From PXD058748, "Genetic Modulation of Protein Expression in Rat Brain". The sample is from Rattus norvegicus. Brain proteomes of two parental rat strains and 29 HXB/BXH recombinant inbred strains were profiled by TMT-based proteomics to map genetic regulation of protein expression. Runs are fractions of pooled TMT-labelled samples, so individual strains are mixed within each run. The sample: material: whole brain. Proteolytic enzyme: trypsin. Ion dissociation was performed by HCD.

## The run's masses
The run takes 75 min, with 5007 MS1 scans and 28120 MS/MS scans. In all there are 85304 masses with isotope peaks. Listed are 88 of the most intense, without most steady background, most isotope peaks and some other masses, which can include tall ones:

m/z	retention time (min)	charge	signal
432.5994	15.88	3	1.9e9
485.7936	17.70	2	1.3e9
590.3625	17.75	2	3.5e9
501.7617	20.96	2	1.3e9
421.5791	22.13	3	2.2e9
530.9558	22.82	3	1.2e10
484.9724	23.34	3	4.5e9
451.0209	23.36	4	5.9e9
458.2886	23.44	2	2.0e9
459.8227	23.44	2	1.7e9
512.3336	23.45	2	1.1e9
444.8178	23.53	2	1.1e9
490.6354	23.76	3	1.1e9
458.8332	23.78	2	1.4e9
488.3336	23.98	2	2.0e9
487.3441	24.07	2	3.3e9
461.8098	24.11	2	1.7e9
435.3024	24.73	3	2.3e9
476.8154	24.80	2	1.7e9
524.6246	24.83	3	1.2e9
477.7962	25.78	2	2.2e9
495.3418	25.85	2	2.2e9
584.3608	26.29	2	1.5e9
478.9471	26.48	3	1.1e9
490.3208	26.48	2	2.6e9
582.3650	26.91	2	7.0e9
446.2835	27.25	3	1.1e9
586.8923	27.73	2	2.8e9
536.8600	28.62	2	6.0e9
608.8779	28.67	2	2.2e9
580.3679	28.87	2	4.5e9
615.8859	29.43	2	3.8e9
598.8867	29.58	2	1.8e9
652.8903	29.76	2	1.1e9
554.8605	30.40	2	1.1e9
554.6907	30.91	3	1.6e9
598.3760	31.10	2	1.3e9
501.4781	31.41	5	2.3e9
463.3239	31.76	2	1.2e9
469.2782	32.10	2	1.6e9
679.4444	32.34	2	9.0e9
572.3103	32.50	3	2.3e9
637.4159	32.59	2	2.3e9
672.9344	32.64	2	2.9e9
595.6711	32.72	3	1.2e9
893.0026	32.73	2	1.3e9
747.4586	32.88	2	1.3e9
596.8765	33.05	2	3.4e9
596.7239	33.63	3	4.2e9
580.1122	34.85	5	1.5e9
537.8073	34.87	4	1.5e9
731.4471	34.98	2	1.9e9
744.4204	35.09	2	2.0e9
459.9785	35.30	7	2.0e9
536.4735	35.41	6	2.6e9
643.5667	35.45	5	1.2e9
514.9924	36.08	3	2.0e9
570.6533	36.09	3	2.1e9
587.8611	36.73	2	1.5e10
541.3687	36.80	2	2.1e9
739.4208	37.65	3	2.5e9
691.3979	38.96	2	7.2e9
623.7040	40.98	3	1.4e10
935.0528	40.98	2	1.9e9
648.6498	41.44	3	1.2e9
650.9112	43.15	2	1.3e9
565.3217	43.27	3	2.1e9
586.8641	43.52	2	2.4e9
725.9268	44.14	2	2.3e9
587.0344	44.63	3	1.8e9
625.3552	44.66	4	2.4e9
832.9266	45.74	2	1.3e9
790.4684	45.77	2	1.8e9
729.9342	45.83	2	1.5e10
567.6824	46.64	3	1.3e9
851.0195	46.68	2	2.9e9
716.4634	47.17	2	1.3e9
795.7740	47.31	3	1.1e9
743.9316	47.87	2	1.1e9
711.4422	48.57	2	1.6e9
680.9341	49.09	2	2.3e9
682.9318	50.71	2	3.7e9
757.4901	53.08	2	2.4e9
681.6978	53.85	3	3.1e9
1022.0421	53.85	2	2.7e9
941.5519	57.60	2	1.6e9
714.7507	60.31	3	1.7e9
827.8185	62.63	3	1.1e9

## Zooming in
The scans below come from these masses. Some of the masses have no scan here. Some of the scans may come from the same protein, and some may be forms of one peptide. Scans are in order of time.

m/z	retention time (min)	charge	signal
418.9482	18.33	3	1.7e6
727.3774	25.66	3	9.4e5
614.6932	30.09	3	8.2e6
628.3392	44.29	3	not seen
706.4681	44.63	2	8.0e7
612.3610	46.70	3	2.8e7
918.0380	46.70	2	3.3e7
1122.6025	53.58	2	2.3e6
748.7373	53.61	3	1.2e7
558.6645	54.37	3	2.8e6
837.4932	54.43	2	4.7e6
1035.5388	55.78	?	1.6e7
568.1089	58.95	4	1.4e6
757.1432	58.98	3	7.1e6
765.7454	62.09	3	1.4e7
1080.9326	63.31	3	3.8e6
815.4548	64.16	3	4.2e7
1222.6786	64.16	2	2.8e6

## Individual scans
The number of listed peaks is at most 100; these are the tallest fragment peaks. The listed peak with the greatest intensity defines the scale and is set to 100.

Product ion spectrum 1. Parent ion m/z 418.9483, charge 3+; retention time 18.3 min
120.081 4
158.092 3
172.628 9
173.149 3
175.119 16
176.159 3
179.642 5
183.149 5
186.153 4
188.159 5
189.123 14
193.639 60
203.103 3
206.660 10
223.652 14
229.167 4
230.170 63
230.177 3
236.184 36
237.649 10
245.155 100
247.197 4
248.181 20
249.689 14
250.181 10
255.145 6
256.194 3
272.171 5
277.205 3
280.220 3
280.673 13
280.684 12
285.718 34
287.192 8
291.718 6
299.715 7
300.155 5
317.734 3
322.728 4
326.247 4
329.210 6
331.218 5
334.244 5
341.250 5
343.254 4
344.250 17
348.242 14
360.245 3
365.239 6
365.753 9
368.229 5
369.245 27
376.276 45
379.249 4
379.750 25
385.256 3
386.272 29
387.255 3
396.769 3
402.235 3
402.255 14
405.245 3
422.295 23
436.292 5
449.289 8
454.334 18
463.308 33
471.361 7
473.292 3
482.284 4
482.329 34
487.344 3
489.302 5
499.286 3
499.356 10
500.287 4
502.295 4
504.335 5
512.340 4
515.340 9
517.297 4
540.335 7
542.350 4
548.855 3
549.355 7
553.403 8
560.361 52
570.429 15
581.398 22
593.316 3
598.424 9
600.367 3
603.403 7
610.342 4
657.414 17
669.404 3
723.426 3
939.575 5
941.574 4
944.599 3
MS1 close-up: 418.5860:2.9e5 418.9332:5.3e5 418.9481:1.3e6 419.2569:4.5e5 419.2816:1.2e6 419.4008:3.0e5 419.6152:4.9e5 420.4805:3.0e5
Possible identities:
1. (tmt)-RLVPPSK(tmt), almost certain, 99%
From: EH domain-containing protein 2 (Ehd2, Q4V8H8)
Ion assignments: {"193.639": "b1++", "230.170": "intact tag", "250.181": "b2++", "272.171": "y3-NH3++", "280.684": "y3++", "299.715": "b3++", "329.210": "y4++", "348.242": "b4++", "376.276": "y1", "386.272": "b1", "396.769": "b5++", "463.308": "y2", "471.361": "a2", "482.329": "b2-NH3", "499.356": "b2", "542.350": "y3-H2O", "560.361": "y3", "570.429": "a3", "581.398": "b3-NH3", "598.424": "b3", "657.414": "y4"}

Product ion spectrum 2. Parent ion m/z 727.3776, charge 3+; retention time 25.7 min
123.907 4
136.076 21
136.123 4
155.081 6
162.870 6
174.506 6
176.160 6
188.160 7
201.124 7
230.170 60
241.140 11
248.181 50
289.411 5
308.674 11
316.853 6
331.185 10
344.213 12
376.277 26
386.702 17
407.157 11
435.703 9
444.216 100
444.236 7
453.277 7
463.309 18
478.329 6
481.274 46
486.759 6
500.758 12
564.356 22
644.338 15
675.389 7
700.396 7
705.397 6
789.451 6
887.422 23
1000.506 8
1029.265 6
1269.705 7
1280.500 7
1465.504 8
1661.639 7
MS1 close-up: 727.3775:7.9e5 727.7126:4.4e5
Possible identities:
1. (tmt)-NHYQDILQSC(cam)QTSK(tmt), almost certain, 99%
From: Multiple inositol polyphosphate phosphatase 1 (Minpp1, O35217)
Ion assignments: {"136.076": "imm(Y)", "230.170": "intact tag", "241.140": "b2++", "344.213": "b1", "376.277": "y1", "386.702": "b4++", "407.157": "YQD internal", "435.703": "b5-NH3++", "444.216": "b5++", "453.277": "a2", "463.309": "y2", "481.274": "b2", "500.758": "b6++", "564.356": "y3", "644.338": "b3", "675.389": "y4-NH3", "887.422": "b5", "1000.506": "b6"}

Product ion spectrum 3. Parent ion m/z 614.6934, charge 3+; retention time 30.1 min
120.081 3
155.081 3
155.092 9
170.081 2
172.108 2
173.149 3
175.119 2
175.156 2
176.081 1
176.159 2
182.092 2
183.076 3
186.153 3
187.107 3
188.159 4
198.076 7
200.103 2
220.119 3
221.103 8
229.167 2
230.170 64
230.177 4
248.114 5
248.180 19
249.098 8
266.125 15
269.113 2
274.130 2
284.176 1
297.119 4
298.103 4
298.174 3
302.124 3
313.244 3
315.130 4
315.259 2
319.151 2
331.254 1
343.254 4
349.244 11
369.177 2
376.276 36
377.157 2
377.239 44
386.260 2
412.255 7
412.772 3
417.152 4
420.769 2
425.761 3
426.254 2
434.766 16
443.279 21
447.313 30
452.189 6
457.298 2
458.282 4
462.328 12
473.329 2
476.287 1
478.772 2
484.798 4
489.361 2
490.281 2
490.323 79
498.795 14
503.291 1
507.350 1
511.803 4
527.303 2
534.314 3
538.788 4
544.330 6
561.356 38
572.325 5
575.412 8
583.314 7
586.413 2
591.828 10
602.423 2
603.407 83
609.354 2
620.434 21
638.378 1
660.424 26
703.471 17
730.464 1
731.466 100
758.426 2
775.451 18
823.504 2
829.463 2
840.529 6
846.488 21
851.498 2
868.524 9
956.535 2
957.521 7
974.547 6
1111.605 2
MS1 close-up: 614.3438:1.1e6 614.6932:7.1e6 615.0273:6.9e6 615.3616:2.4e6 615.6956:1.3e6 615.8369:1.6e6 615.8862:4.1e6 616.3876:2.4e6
Possible identities:
1. (tmt)-FLLQHQADVNAK(tmt), almost certain, 99%
From: Ankyrin 1 (Ank1, A0A8I5ZJ94)
Ion assignments: {"120.081": "imm(F)", "172.108": "QA-CO internal", "200.103": "QA internal", "230.170": "intact tag", "266.125": "QH internal", "315.130": "QAD internal", "349.244": "a1", "376.276": "y1", "377.239": "b1", "425.761": "b5-H2O++", "426.254": "b5-NH3++", "434.766": "b5++", "447.313": "y2", "452.189": "HQAD internal", "462.328": "a2", "478.772": "y7-H2O++", "490.281": "b6-NH3++", "490.323": "b2", "498.795": "b6++", "534.314": "b7++", "544.330": "y3-NH3", "561.356": "y3", "575.412": "a3", "583.314": "b8-NH3++", "591.828": "b8++", "603.407": "b3", "660.424": "y4", "703.471": "a4", "731.466": "b4", "758.426": "y5-NH3", "775.451": "y5", "829.463": "y6-NH3", "840.529": "a5", "846.488": "y6", "851.498": "b5-NH3", "868.524": "b5", "956.535": "y7-H2O", "957.521": "y7-NH3", "974.547": "y7", "1111.605": "y8"}

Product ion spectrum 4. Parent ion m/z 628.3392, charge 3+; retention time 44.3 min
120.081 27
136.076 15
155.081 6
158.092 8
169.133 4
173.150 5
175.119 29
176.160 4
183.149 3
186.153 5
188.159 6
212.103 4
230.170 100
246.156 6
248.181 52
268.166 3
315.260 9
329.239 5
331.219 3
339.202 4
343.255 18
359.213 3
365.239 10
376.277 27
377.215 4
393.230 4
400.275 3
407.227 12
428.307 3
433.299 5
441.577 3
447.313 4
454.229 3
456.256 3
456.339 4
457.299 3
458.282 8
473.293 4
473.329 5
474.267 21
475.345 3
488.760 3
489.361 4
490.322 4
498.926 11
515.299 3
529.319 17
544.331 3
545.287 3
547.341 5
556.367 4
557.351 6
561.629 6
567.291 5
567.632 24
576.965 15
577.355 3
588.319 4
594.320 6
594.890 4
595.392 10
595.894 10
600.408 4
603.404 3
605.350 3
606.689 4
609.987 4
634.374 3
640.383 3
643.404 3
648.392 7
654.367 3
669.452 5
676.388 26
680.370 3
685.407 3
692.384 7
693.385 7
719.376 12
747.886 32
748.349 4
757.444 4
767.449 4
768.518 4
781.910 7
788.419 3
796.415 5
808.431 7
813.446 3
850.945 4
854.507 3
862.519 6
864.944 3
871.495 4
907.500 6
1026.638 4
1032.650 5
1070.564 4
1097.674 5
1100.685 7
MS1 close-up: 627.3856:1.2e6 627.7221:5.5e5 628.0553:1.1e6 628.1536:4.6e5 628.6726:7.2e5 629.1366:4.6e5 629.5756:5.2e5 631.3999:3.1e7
Possible identities:
1. (tmt)-IDAFHYVQLGTAYR, almost certain, 98%
From: Protein polybromo-1 (rCG_42310, A6KG07)
Ion assignments: {"120.081": "imm(F)", "136.076": "imm(Y)", "158.092": "y1-NH3", "175.119": "y1", "230.170": "intact tag", "315.260": "a1", "343.255": "b1", "407.227": "b5++", "458.282": "b2", "488.760": "b6++", "529.319": "b3", "567.291": "y5", "648.392": "a4", "676.388": "b4", "680.370": "y6", "808.431": "y7", "813.446": "b5", "907.500": "y8", "1070.564": "y9"}

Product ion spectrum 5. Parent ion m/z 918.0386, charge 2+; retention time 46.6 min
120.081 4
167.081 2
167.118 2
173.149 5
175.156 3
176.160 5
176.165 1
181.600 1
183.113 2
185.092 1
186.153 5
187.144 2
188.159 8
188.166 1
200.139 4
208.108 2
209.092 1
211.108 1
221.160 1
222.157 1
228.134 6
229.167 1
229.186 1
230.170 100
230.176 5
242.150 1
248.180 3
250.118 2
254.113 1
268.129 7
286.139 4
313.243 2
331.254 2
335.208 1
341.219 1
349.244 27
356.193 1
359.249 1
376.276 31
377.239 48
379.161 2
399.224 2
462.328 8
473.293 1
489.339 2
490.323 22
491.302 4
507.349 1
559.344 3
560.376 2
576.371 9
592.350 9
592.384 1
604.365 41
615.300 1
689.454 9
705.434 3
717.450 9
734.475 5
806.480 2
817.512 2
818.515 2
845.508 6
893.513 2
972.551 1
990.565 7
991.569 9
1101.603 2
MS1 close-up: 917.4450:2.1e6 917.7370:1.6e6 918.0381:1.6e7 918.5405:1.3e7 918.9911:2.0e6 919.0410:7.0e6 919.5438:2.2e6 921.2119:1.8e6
Possible identities:
1. (tmt)-FINLQPSTLTDK(tmt), almost certain, 99%
From: Glutathione S-transferase P (Atad1, Q7TP35)
Ion assignments: {"120.081": "imm(F)", "167.081": "PS-H2O internal", "185.092": "PS internal", "200.139": "IN-CO internal", "228.134": "IN internal", "230.170": "intact tag", "242.150": "LQ internal", "268.129": "PST-H2O internal", "286.139": "PST internal", "341.219": "INL internal", "349.244": "a1", "356.193": "NLQ internal", "359.249": "y1-NH3", "376.276": "y1", "377.239": "b1", "399.224": "PSTL internal", "462.328": "a2", "473.293": "y2-H2O", "490.323": "b2", "491.302": "y2", "576.371": "a3", "592.350": "y3", "604.365": "b3", "615.300": "PSTLTD internal", "689.454": "a4", "705.434": "y4", "717.450": "b4", "806.480": "y5", "817.512": "a5", "845.508": "b5", "893.513": "y6", "972.551": "y7-H2O", "990.565": "y7", "991.569": "y7 iso1", "1101.603": "y8-NH3"}

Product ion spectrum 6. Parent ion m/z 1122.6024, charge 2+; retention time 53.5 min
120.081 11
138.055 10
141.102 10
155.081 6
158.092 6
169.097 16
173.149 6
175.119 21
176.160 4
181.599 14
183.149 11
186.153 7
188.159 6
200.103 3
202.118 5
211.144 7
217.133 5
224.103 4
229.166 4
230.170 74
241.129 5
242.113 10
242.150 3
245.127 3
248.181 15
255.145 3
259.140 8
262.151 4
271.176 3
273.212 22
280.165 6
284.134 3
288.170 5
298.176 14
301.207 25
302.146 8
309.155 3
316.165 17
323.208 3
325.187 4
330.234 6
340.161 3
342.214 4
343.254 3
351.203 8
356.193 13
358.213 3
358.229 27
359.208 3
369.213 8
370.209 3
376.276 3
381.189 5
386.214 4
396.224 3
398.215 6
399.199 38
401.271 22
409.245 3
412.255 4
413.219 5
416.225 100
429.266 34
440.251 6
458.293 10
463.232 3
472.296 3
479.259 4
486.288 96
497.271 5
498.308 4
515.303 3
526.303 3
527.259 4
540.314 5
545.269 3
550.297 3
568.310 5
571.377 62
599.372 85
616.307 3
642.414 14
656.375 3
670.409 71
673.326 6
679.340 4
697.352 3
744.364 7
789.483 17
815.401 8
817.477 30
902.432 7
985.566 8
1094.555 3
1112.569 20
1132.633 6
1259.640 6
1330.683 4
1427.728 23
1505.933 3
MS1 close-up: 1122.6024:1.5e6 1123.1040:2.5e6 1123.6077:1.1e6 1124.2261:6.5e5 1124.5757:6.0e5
Possible identities:
1. (tmt)-AGAGLAFPAFPLSAAGAEPGSR, almost certain, 99%
From: D-ribitol-5-phosphate cytidylyltransferase (Crppa, Q5S6T3)
Ion assignments: {"120.081": "imm(F)", "141.102": "PA-CO internal", "155.081": "PG internal", "158.092": "y1-NH3", "169.097": "PA internal", "175.119": "y1", "183.149": "PL-CO internal", "200.103": "AAG internal", "211.144": "PL internal", "224.103": "PGS-H2O internal", "230.170": "intact tag", "242.113": "PGS internal", "242.150": "AGL internal", "245.127": "y2-NH3", "262.151": "y2", "273.212": "a1", "280.165": "PLS-H2O internal", "298.176": "PLS internal", "301.207": "b1", "302.146": "y3-NH3", "316.165": "AFP internal", "330.234": "a2", "358.213": "FPL internal", "358.229": "b2", "369.213": "PLSA internal", "398.215": "y4-H2O", "399.199": "y4-NH3", "401.271": "a3", "413.219": "PAFP internal", "416.225": "y4", "429.266": "b3", "440.251": "PLSAA internal", "458.293": "a4", "463.232": "FPAF internal", "486.288": "b4", "497.271": "PLSAAG internal", "526.303": "PAFPL internal", "527.259": "y5-H2O", "545.269": "y5", "571.377": "a5", "599.372": "b5", "616.307": "y6", "642.414": "a6", "670.409": "b6", "673.326": "y7", "744.364": "y8", "789.483": "a7", "815.401": "y9", "817.477": "b7", "902.432": "y10", "985.566": "b9", "1094.555": "y12-H2O", "1112.569": "y12", "1132.633": "b10", "1259.640": "y13", "1330.683": "y14", "1427.728": "y15"}

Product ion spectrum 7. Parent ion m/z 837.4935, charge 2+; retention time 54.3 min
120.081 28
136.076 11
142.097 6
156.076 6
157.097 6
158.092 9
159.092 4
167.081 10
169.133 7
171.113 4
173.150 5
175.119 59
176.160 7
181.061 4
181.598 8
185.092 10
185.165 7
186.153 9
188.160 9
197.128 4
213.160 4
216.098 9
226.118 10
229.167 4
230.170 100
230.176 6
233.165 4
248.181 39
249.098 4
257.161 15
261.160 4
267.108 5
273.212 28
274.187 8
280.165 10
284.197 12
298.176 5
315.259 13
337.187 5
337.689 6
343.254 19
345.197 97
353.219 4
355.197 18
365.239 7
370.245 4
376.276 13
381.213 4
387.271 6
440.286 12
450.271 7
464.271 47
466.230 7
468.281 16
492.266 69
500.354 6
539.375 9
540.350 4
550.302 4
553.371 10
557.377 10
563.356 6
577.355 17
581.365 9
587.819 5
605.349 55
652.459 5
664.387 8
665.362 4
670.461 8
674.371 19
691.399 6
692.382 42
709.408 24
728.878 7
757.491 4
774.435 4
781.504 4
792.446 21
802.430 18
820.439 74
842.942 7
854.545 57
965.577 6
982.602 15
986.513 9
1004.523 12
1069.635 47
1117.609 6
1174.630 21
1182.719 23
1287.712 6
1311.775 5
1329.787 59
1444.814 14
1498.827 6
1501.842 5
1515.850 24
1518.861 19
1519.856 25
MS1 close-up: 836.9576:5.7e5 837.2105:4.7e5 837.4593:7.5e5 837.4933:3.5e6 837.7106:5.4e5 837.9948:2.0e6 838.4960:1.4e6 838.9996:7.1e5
Possible identities:
1. (tmt)-DFLSQPSLGLLVR, almost certain, 99%
From: TIAM Rac1 associated GEF 1 (Tiam1, A0ABK0LCY7)
Ion assignments: {"120.081": "imm(F)", "157.097": "PS-CO internal", "158.092": "y1-NH3", "167.081": "PS-H2O internal", "171.113": "LG internal", "175.119": "y1", "185.092": "PS internal", "185.165": "LV-CO internal", "213.160": "LV internal", "216.098": "SQ internal", "226.118": "QP internal", "230.170": "intact tag", "233.165": "FL-CO internal", "257.161": "y2-NH3", "261.160": "FL internal", "274.187": "y2", "280.165": "PSL-H2O internal", "284.197": "LGL internal", "298.176": "PSL internal", "345.197": "b1", "355.197": "PSLG internal", "370.245": "y3-NH3", "387.271": "y3", "464.271": "a2", "468.281": "PSLGL internal", "492.266": "b2", "500.354": "y4", "540.350": "y5-NH3", "557.377": "y5", "577.355": "a3", "581.365": "PSLGLL internal", "605.349": "b3", "664.387": "a4", "670.461": "y6", "674.371": "b4-H2O", "692.382": "b4", "757.491": "y7", "792.446": "a5", "802.430": "b5-H2O", "820.439": "b5", "854.545": "y8", "965.577": "y9-NH3", "982.602": "y9", "986.513": "b7-H2O", "1004.523": "b7", "1069.635": "y10", "1117.609": "b8", "1174.630": "b9", "1182.719": "y11", "1287.712": "b10", "1311.775": "y12-H2O", "1329.787": "y12"}

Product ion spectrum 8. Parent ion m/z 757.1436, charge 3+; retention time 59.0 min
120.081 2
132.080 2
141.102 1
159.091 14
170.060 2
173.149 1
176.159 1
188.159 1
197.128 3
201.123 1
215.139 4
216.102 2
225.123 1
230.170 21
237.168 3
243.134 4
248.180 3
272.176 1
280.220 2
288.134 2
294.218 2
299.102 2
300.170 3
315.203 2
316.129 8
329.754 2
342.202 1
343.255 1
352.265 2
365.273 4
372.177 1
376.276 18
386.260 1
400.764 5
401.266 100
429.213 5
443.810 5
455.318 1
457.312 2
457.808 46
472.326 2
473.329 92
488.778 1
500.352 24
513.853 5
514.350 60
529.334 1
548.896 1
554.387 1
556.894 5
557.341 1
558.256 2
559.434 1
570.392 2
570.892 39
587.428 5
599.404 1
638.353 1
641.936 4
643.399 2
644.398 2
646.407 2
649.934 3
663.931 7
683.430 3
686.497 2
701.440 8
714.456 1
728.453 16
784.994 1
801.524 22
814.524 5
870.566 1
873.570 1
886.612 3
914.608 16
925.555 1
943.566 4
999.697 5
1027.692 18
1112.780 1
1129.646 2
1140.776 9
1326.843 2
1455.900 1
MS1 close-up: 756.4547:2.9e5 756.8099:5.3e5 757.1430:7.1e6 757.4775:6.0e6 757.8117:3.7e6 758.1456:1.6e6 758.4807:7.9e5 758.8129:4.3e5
Possible identities:
1. (tmt)-K(tmt)VDLIIWEIEVPK(tmt), almost certain, 99%
From: A-kinase anchor protein 1, mitochondrial (Akap1, O88884)
Ion assignments: {"159.091": "imm(W)", "197.128": "VP internal", "215.139": "EI-CO internal", "225.123": "EI-H2O internal", "230.170": "intact tag", "237.168": "y2++", "243.134": "EI internal", "272.176": "IW-CO internal", "288.134": "WE-CO internal", "294.218": "b1++", "300.170": "IW internal", "316.129": "WE internal", "342.202": "DLI internal", "372.177": "EIE internal", "376.276": "y1", "401.266": "b3++", "429.213": "IWE internal", "455.318": "y2-H2O", "457.808": "b4++", "473.329": "y2", "514.350": "b5++", "554.387": "y3-H2O", "558.256": "WEIE internal", "559.434": "a1", "570.892": "b6++", "587.428": "b1", "663.931": "b7++", "683.430": "y4-H2O", "686.497": "b2", "701.440": "y4", "728.453": "b8++", "784.994": "b9++", "801.524": "b3", "814.524": "y5", "886.612": "a4", "914.608": "b4", "925.555": "y6-H2O", "943.566": "y6", "999.697": "a5", "1027.692": "b5", "1112.780": "a6", "1129.646": "y7", "1140.776": "b6", "1326.843": "b7", "1455.900": "b8"}

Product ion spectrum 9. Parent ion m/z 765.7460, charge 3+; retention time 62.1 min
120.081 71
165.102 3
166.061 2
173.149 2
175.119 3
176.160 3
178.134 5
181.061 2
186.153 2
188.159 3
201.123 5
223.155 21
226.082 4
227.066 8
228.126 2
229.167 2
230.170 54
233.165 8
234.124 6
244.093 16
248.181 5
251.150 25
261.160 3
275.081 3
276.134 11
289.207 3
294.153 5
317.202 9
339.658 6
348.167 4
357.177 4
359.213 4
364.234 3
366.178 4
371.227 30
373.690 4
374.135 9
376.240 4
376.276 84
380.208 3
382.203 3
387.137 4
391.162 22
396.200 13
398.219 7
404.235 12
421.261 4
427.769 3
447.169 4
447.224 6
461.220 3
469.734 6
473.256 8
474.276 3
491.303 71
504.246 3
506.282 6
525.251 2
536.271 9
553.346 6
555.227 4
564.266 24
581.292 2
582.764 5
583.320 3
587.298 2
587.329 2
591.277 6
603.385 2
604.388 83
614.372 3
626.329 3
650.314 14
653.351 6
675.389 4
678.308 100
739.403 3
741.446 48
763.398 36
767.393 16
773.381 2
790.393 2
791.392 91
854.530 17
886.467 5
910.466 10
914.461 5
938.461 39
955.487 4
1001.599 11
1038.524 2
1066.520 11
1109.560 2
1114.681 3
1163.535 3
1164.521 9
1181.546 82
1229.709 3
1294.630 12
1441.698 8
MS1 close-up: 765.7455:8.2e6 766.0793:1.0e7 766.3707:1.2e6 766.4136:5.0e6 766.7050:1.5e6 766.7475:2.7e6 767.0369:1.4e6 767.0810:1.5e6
Possible identities:
1. (tmt)-SSC(cam)NLFQDIFLHLDK(tmt), almost certain, 99%
From: Multiple inositol polyphosphate phosphatase 1 (Minpp1, O35217)
Ion assignments: {"120.081": "imm(F)", "223.155": "LH-CO internal", "230.170": "intact tag", "233.165": "LF-CO internal", "244.093": "QD internal", "251.150": "LH internal", "261.160": "LF internal", "275.081": "C(cam)N internal", "276.134": "FQ internal", "289.207": "a1", "317.202": "b1", "357.177": "QDI internal", "364.234": "LHL internal", "366.178": "HLD internal", "371.227": "y4++", "376.240": "a2", "376.276": "y1", "391.162": "FQD internal", "398.219": "FLH internal", "404.235": "b2", "427.769": "y5++", "474.276": "y2-NH3", "491.303": "y2", "504.246": "LFQD internal", "536.271": "a3", "564.266": "b3", "604.388": "y3", "650.314": "a4", "678.308": "b4", "741.446": "y4", "763.398": "a5", "773.381": "b5-H2O", "791.392": "b5", "854.530": "y5", "910.466": "a6", "938.461": "b6", "1001.599": "y6", "1038.524": "a7", "1066.520": "b7", "1114.681": "y7", "1163.535": "b8-H2O", "1164.521": "b8-NH3", "1181.546": "b8", "1229.709": "y8", "1294.630": "b9", "1441.698": "b10"}

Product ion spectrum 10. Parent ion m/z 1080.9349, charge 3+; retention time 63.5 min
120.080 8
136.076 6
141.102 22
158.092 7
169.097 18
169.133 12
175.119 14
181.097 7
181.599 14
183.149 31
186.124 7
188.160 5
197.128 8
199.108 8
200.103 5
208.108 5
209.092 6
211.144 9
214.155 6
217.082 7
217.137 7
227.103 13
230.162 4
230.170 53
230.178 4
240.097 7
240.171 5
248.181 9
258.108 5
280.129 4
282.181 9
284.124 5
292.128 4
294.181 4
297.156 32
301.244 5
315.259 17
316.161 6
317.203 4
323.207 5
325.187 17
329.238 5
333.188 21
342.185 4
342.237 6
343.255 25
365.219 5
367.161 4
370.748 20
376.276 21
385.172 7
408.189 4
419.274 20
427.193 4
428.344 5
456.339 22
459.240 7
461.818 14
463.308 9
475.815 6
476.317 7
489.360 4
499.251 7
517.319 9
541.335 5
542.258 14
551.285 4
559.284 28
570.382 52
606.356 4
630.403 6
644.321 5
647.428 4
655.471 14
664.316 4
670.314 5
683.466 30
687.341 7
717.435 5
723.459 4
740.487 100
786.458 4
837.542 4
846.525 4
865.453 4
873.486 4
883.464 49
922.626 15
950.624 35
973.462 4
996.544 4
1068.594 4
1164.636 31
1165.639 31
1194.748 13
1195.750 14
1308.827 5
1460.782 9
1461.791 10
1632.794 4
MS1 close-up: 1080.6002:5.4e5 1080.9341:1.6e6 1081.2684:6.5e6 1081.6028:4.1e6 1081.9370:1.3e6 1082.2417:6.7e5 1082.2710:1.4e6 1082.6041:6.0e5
Possible identities:
1. (tmt)-IINLGPIMLISEEQPAQPALPVQPEGTR, almost certain, 99%
From: Type 2 phosphatidylinositol 4,5-bisphosphate 4-phosphatase (Pip4p2, Q4V888)
Ion assignments: {"141.102": "PA-CO internal", "158.092": "y1-NH3", "169.097": "PA internal", "169.133": "PV-CO internal", "175.119": "y1", "183.149": "PI-CO internal", "197.128": "PV internal", "199.108": "PE-CO internal", "200.103": "AQ internal", "209.092": "PE-H2O internal", "211.144": "PI internal", "217.082": "SE internal", "227.103": "PE internal", "230.170": "intact tag", "240.097": "EQ-H2O internal", "258.108": "EQ internal", "282.181": "PAL internal", "284.124": "PEG internal", "297.156": "QPA internal", "315.259": "a1", "316.161": "y3-NH3", "325.187": "PVQ internal", "333.188": "y3", "342.185": "PIM internal", "343.255": "b1", "385.172": "PEGT internal", "428.344": "a2", "456.339": "b2", "542.258": "y5-NH3", "551.285": "PVQPE internal", "559.284": "y5", "570.382": "b3", "655.471": "a4", "670.314": "y6-NH3", "683.466": "b4", "687.341": "y6", "723.459": "b5-NH3", "740.487": "b5", "837.542": "b6", "865.453": "y8-H2O", "883.464": "y8", "922.626": "a7", "950.624": "b7", "996.544": "y9", "1164.636": "y11", "1165.639": "y11 iso1", "1194.748": "b9", "1195.750": "b9 iso1", "1460.782": "y14", "1461.791": "y14 iso1"}

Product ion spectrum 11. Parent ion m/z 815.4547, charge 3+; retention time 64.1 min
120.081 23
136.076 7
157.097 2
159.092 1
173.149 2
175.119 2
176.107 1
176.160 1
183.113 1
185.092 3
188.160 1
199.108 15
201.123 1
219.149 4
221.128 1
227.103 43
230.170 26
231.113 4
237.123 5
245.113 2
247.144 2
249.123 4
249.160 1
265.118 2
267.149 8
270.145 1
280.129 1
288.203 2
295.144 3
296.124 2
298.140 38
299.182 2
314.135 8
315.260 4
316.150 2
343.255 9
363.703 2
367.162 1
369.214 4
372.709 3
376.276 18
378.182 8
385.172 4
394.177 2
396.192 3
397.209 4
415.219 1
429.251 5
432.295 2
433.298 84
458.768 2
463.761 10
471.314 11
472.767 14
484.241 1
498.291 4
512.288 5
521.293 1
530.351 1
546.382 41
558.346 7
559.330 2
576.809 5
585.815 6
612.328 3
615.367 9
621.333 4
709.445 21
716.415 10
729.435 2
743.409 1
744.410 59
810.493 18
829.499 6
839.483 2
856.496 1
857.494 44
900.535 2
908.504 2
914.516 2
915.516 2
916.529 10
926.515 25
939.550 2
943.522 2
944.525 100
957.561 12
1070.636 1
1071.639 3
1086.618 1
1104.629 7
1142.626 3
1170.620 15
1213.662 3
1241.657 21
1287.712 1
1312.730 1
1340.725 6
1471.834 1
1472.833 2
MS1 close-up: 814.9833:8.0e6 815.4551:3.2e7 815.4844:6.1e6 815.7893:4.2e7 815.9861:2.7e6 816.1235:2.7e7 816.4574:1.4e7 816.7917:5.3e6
Possible identities:
1. (tmt)-LQSGELSPEAVFFTYLGK(tmt), almost certain, 99%
From: Fatty-acid amide hydrolase 1 (Faah, P97612)
Ion assignments: {"120.081": "imm(F)", "136.076": "imm(Y)", "157.097": "SP-CO internal", "183.113": "LS-H2O internal", "185.092": "SP internal", "199.108": "PE-CO internal", "201.123": "LS internal", "219.149": "VF-CO internal", "221.128": "FT-CO internal", "227.103": "PE internal", "230.170": "intact tag", "231.113": "FT-H2O internal", "237.123": "TY-CO internal", "247.144": "VF internal", "249.123": "FT internal", "265.118": "TY internal", "267.149": "FF-CO internal", "280.129": "PEA-H2O internal", "295.144": "FF internal", "296.124": "SPE-H2O internal", "298.140": "PEA internal", "314.135": "SPE internal", "315.260": "a1", "343.255": "b1", "376.276": "y1", "378.182": "FFT-H2O internal", "385.172": "SPEA internal", "396.192": "FFT internal", "397.209": "PEAV internal", "433.298": "y2", "471.314": "b2", "530.351": "a3", "546.382": "y3", "558.346": "b3", "615.367": "b4", "709.445": "y4", "716.415": "a5", "744.410": "b5", "810.493": "y5", "829.499": "a6", "839.483": "b6-H2O", "857.494": "b6", "916.529": "a7", "926.515": "b7-H2O", "939.550": "y6-H2O", "944.525": "b7", "957.561": "y6", "1086.618": "y7-H2O", "1104.629": "y7", "1142.626": "a9", "1170.620": "b9", "1213.662": "a10", "1241.657": "b10", "1312.730": "a11", "1340.725": "b11"}

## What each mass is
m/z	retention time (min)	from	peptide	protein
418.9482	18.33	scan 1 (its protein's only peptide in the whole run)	(tmt)-RLVPPSK(tmt)	Ehd2 (rests on one peptide)
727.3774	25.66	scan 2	(tmt)-NHYQDILQSC(cam)QTSK(tmt)	Minpp1
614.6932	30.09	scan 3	(tmt)-FLLQHQADVNAK(tmt)	Ank1
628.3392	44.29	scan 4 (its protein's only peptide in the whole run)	(tmt)-IDAFHYVQLGTAYR	Protein polybromo-1 (A6KG07) (rests on one peptide)
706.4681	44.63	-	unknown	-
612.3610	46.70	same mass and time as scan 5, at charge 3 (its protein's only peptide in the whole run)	(tmt)-FINLQPSTLTDK(tmt)	Atad1 (rests on one peptide)
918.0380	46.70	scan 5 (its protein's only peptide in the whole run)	(tmt)-FINLQPSTLTDK(tmt)	Atad1 (rests on one peptide)
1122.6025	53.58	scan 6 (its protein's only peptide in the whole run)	(tmt)-AGAGLAFPAFPLSAAGAEPGSR	Crppa (rests on one peptide)
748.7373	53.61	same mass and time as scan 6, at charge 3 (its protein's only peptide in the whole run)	(tmt)-AGAGLAFPAFPLSAAGAEPGSR	Crppa (rests on one peptide)
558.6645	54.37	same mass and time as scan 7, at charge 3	(tmt)-DFLSQPSLGLLVR	Tiam1
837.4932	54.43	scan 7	(tmt)-DFLSQPSLGLLVR	Tiam1
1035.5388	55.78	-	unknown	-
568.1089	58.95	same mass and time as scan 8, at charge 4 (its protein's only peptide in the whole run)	(tmt)-K(tmt)VDLIIWEIEVPK(tmt)	Akap1 (rests on one peptide)
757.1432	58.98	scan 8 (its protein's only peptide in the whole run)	(tmt)-K(tmt)VDLIIWEIEVPK(tmt)	Akap1 (rests on one peptide)
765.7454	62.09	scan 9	(tmt)-SSC(cam)NLFQDIFLHLDK(tmt)	Minpp1
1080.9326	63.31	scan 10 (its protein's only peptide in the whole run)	(tmt)-IINLGPIMLISEEQPAQPALPVQPEGTR	Pip4p2 (rests on one peptide)
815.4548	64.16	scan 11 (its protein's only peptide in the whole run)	(tmt)-LQSGELSPEAVFFTYLGK(tmt)	Faah (rests on one peptide)
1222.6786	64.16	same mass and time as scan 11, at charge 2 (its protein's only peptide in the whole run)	(tmt)-LQSGELSPEAVFFTYLGK(tmt)	Faah (rests on one peptide)

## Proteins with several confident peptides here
- Scans 2 and 9: 2 peptides of Multiple inositol polyphosphate phosphatase 1 (Minpp1, O35217). These scans cover residues 329-343 and 454-467 of its 481 residues.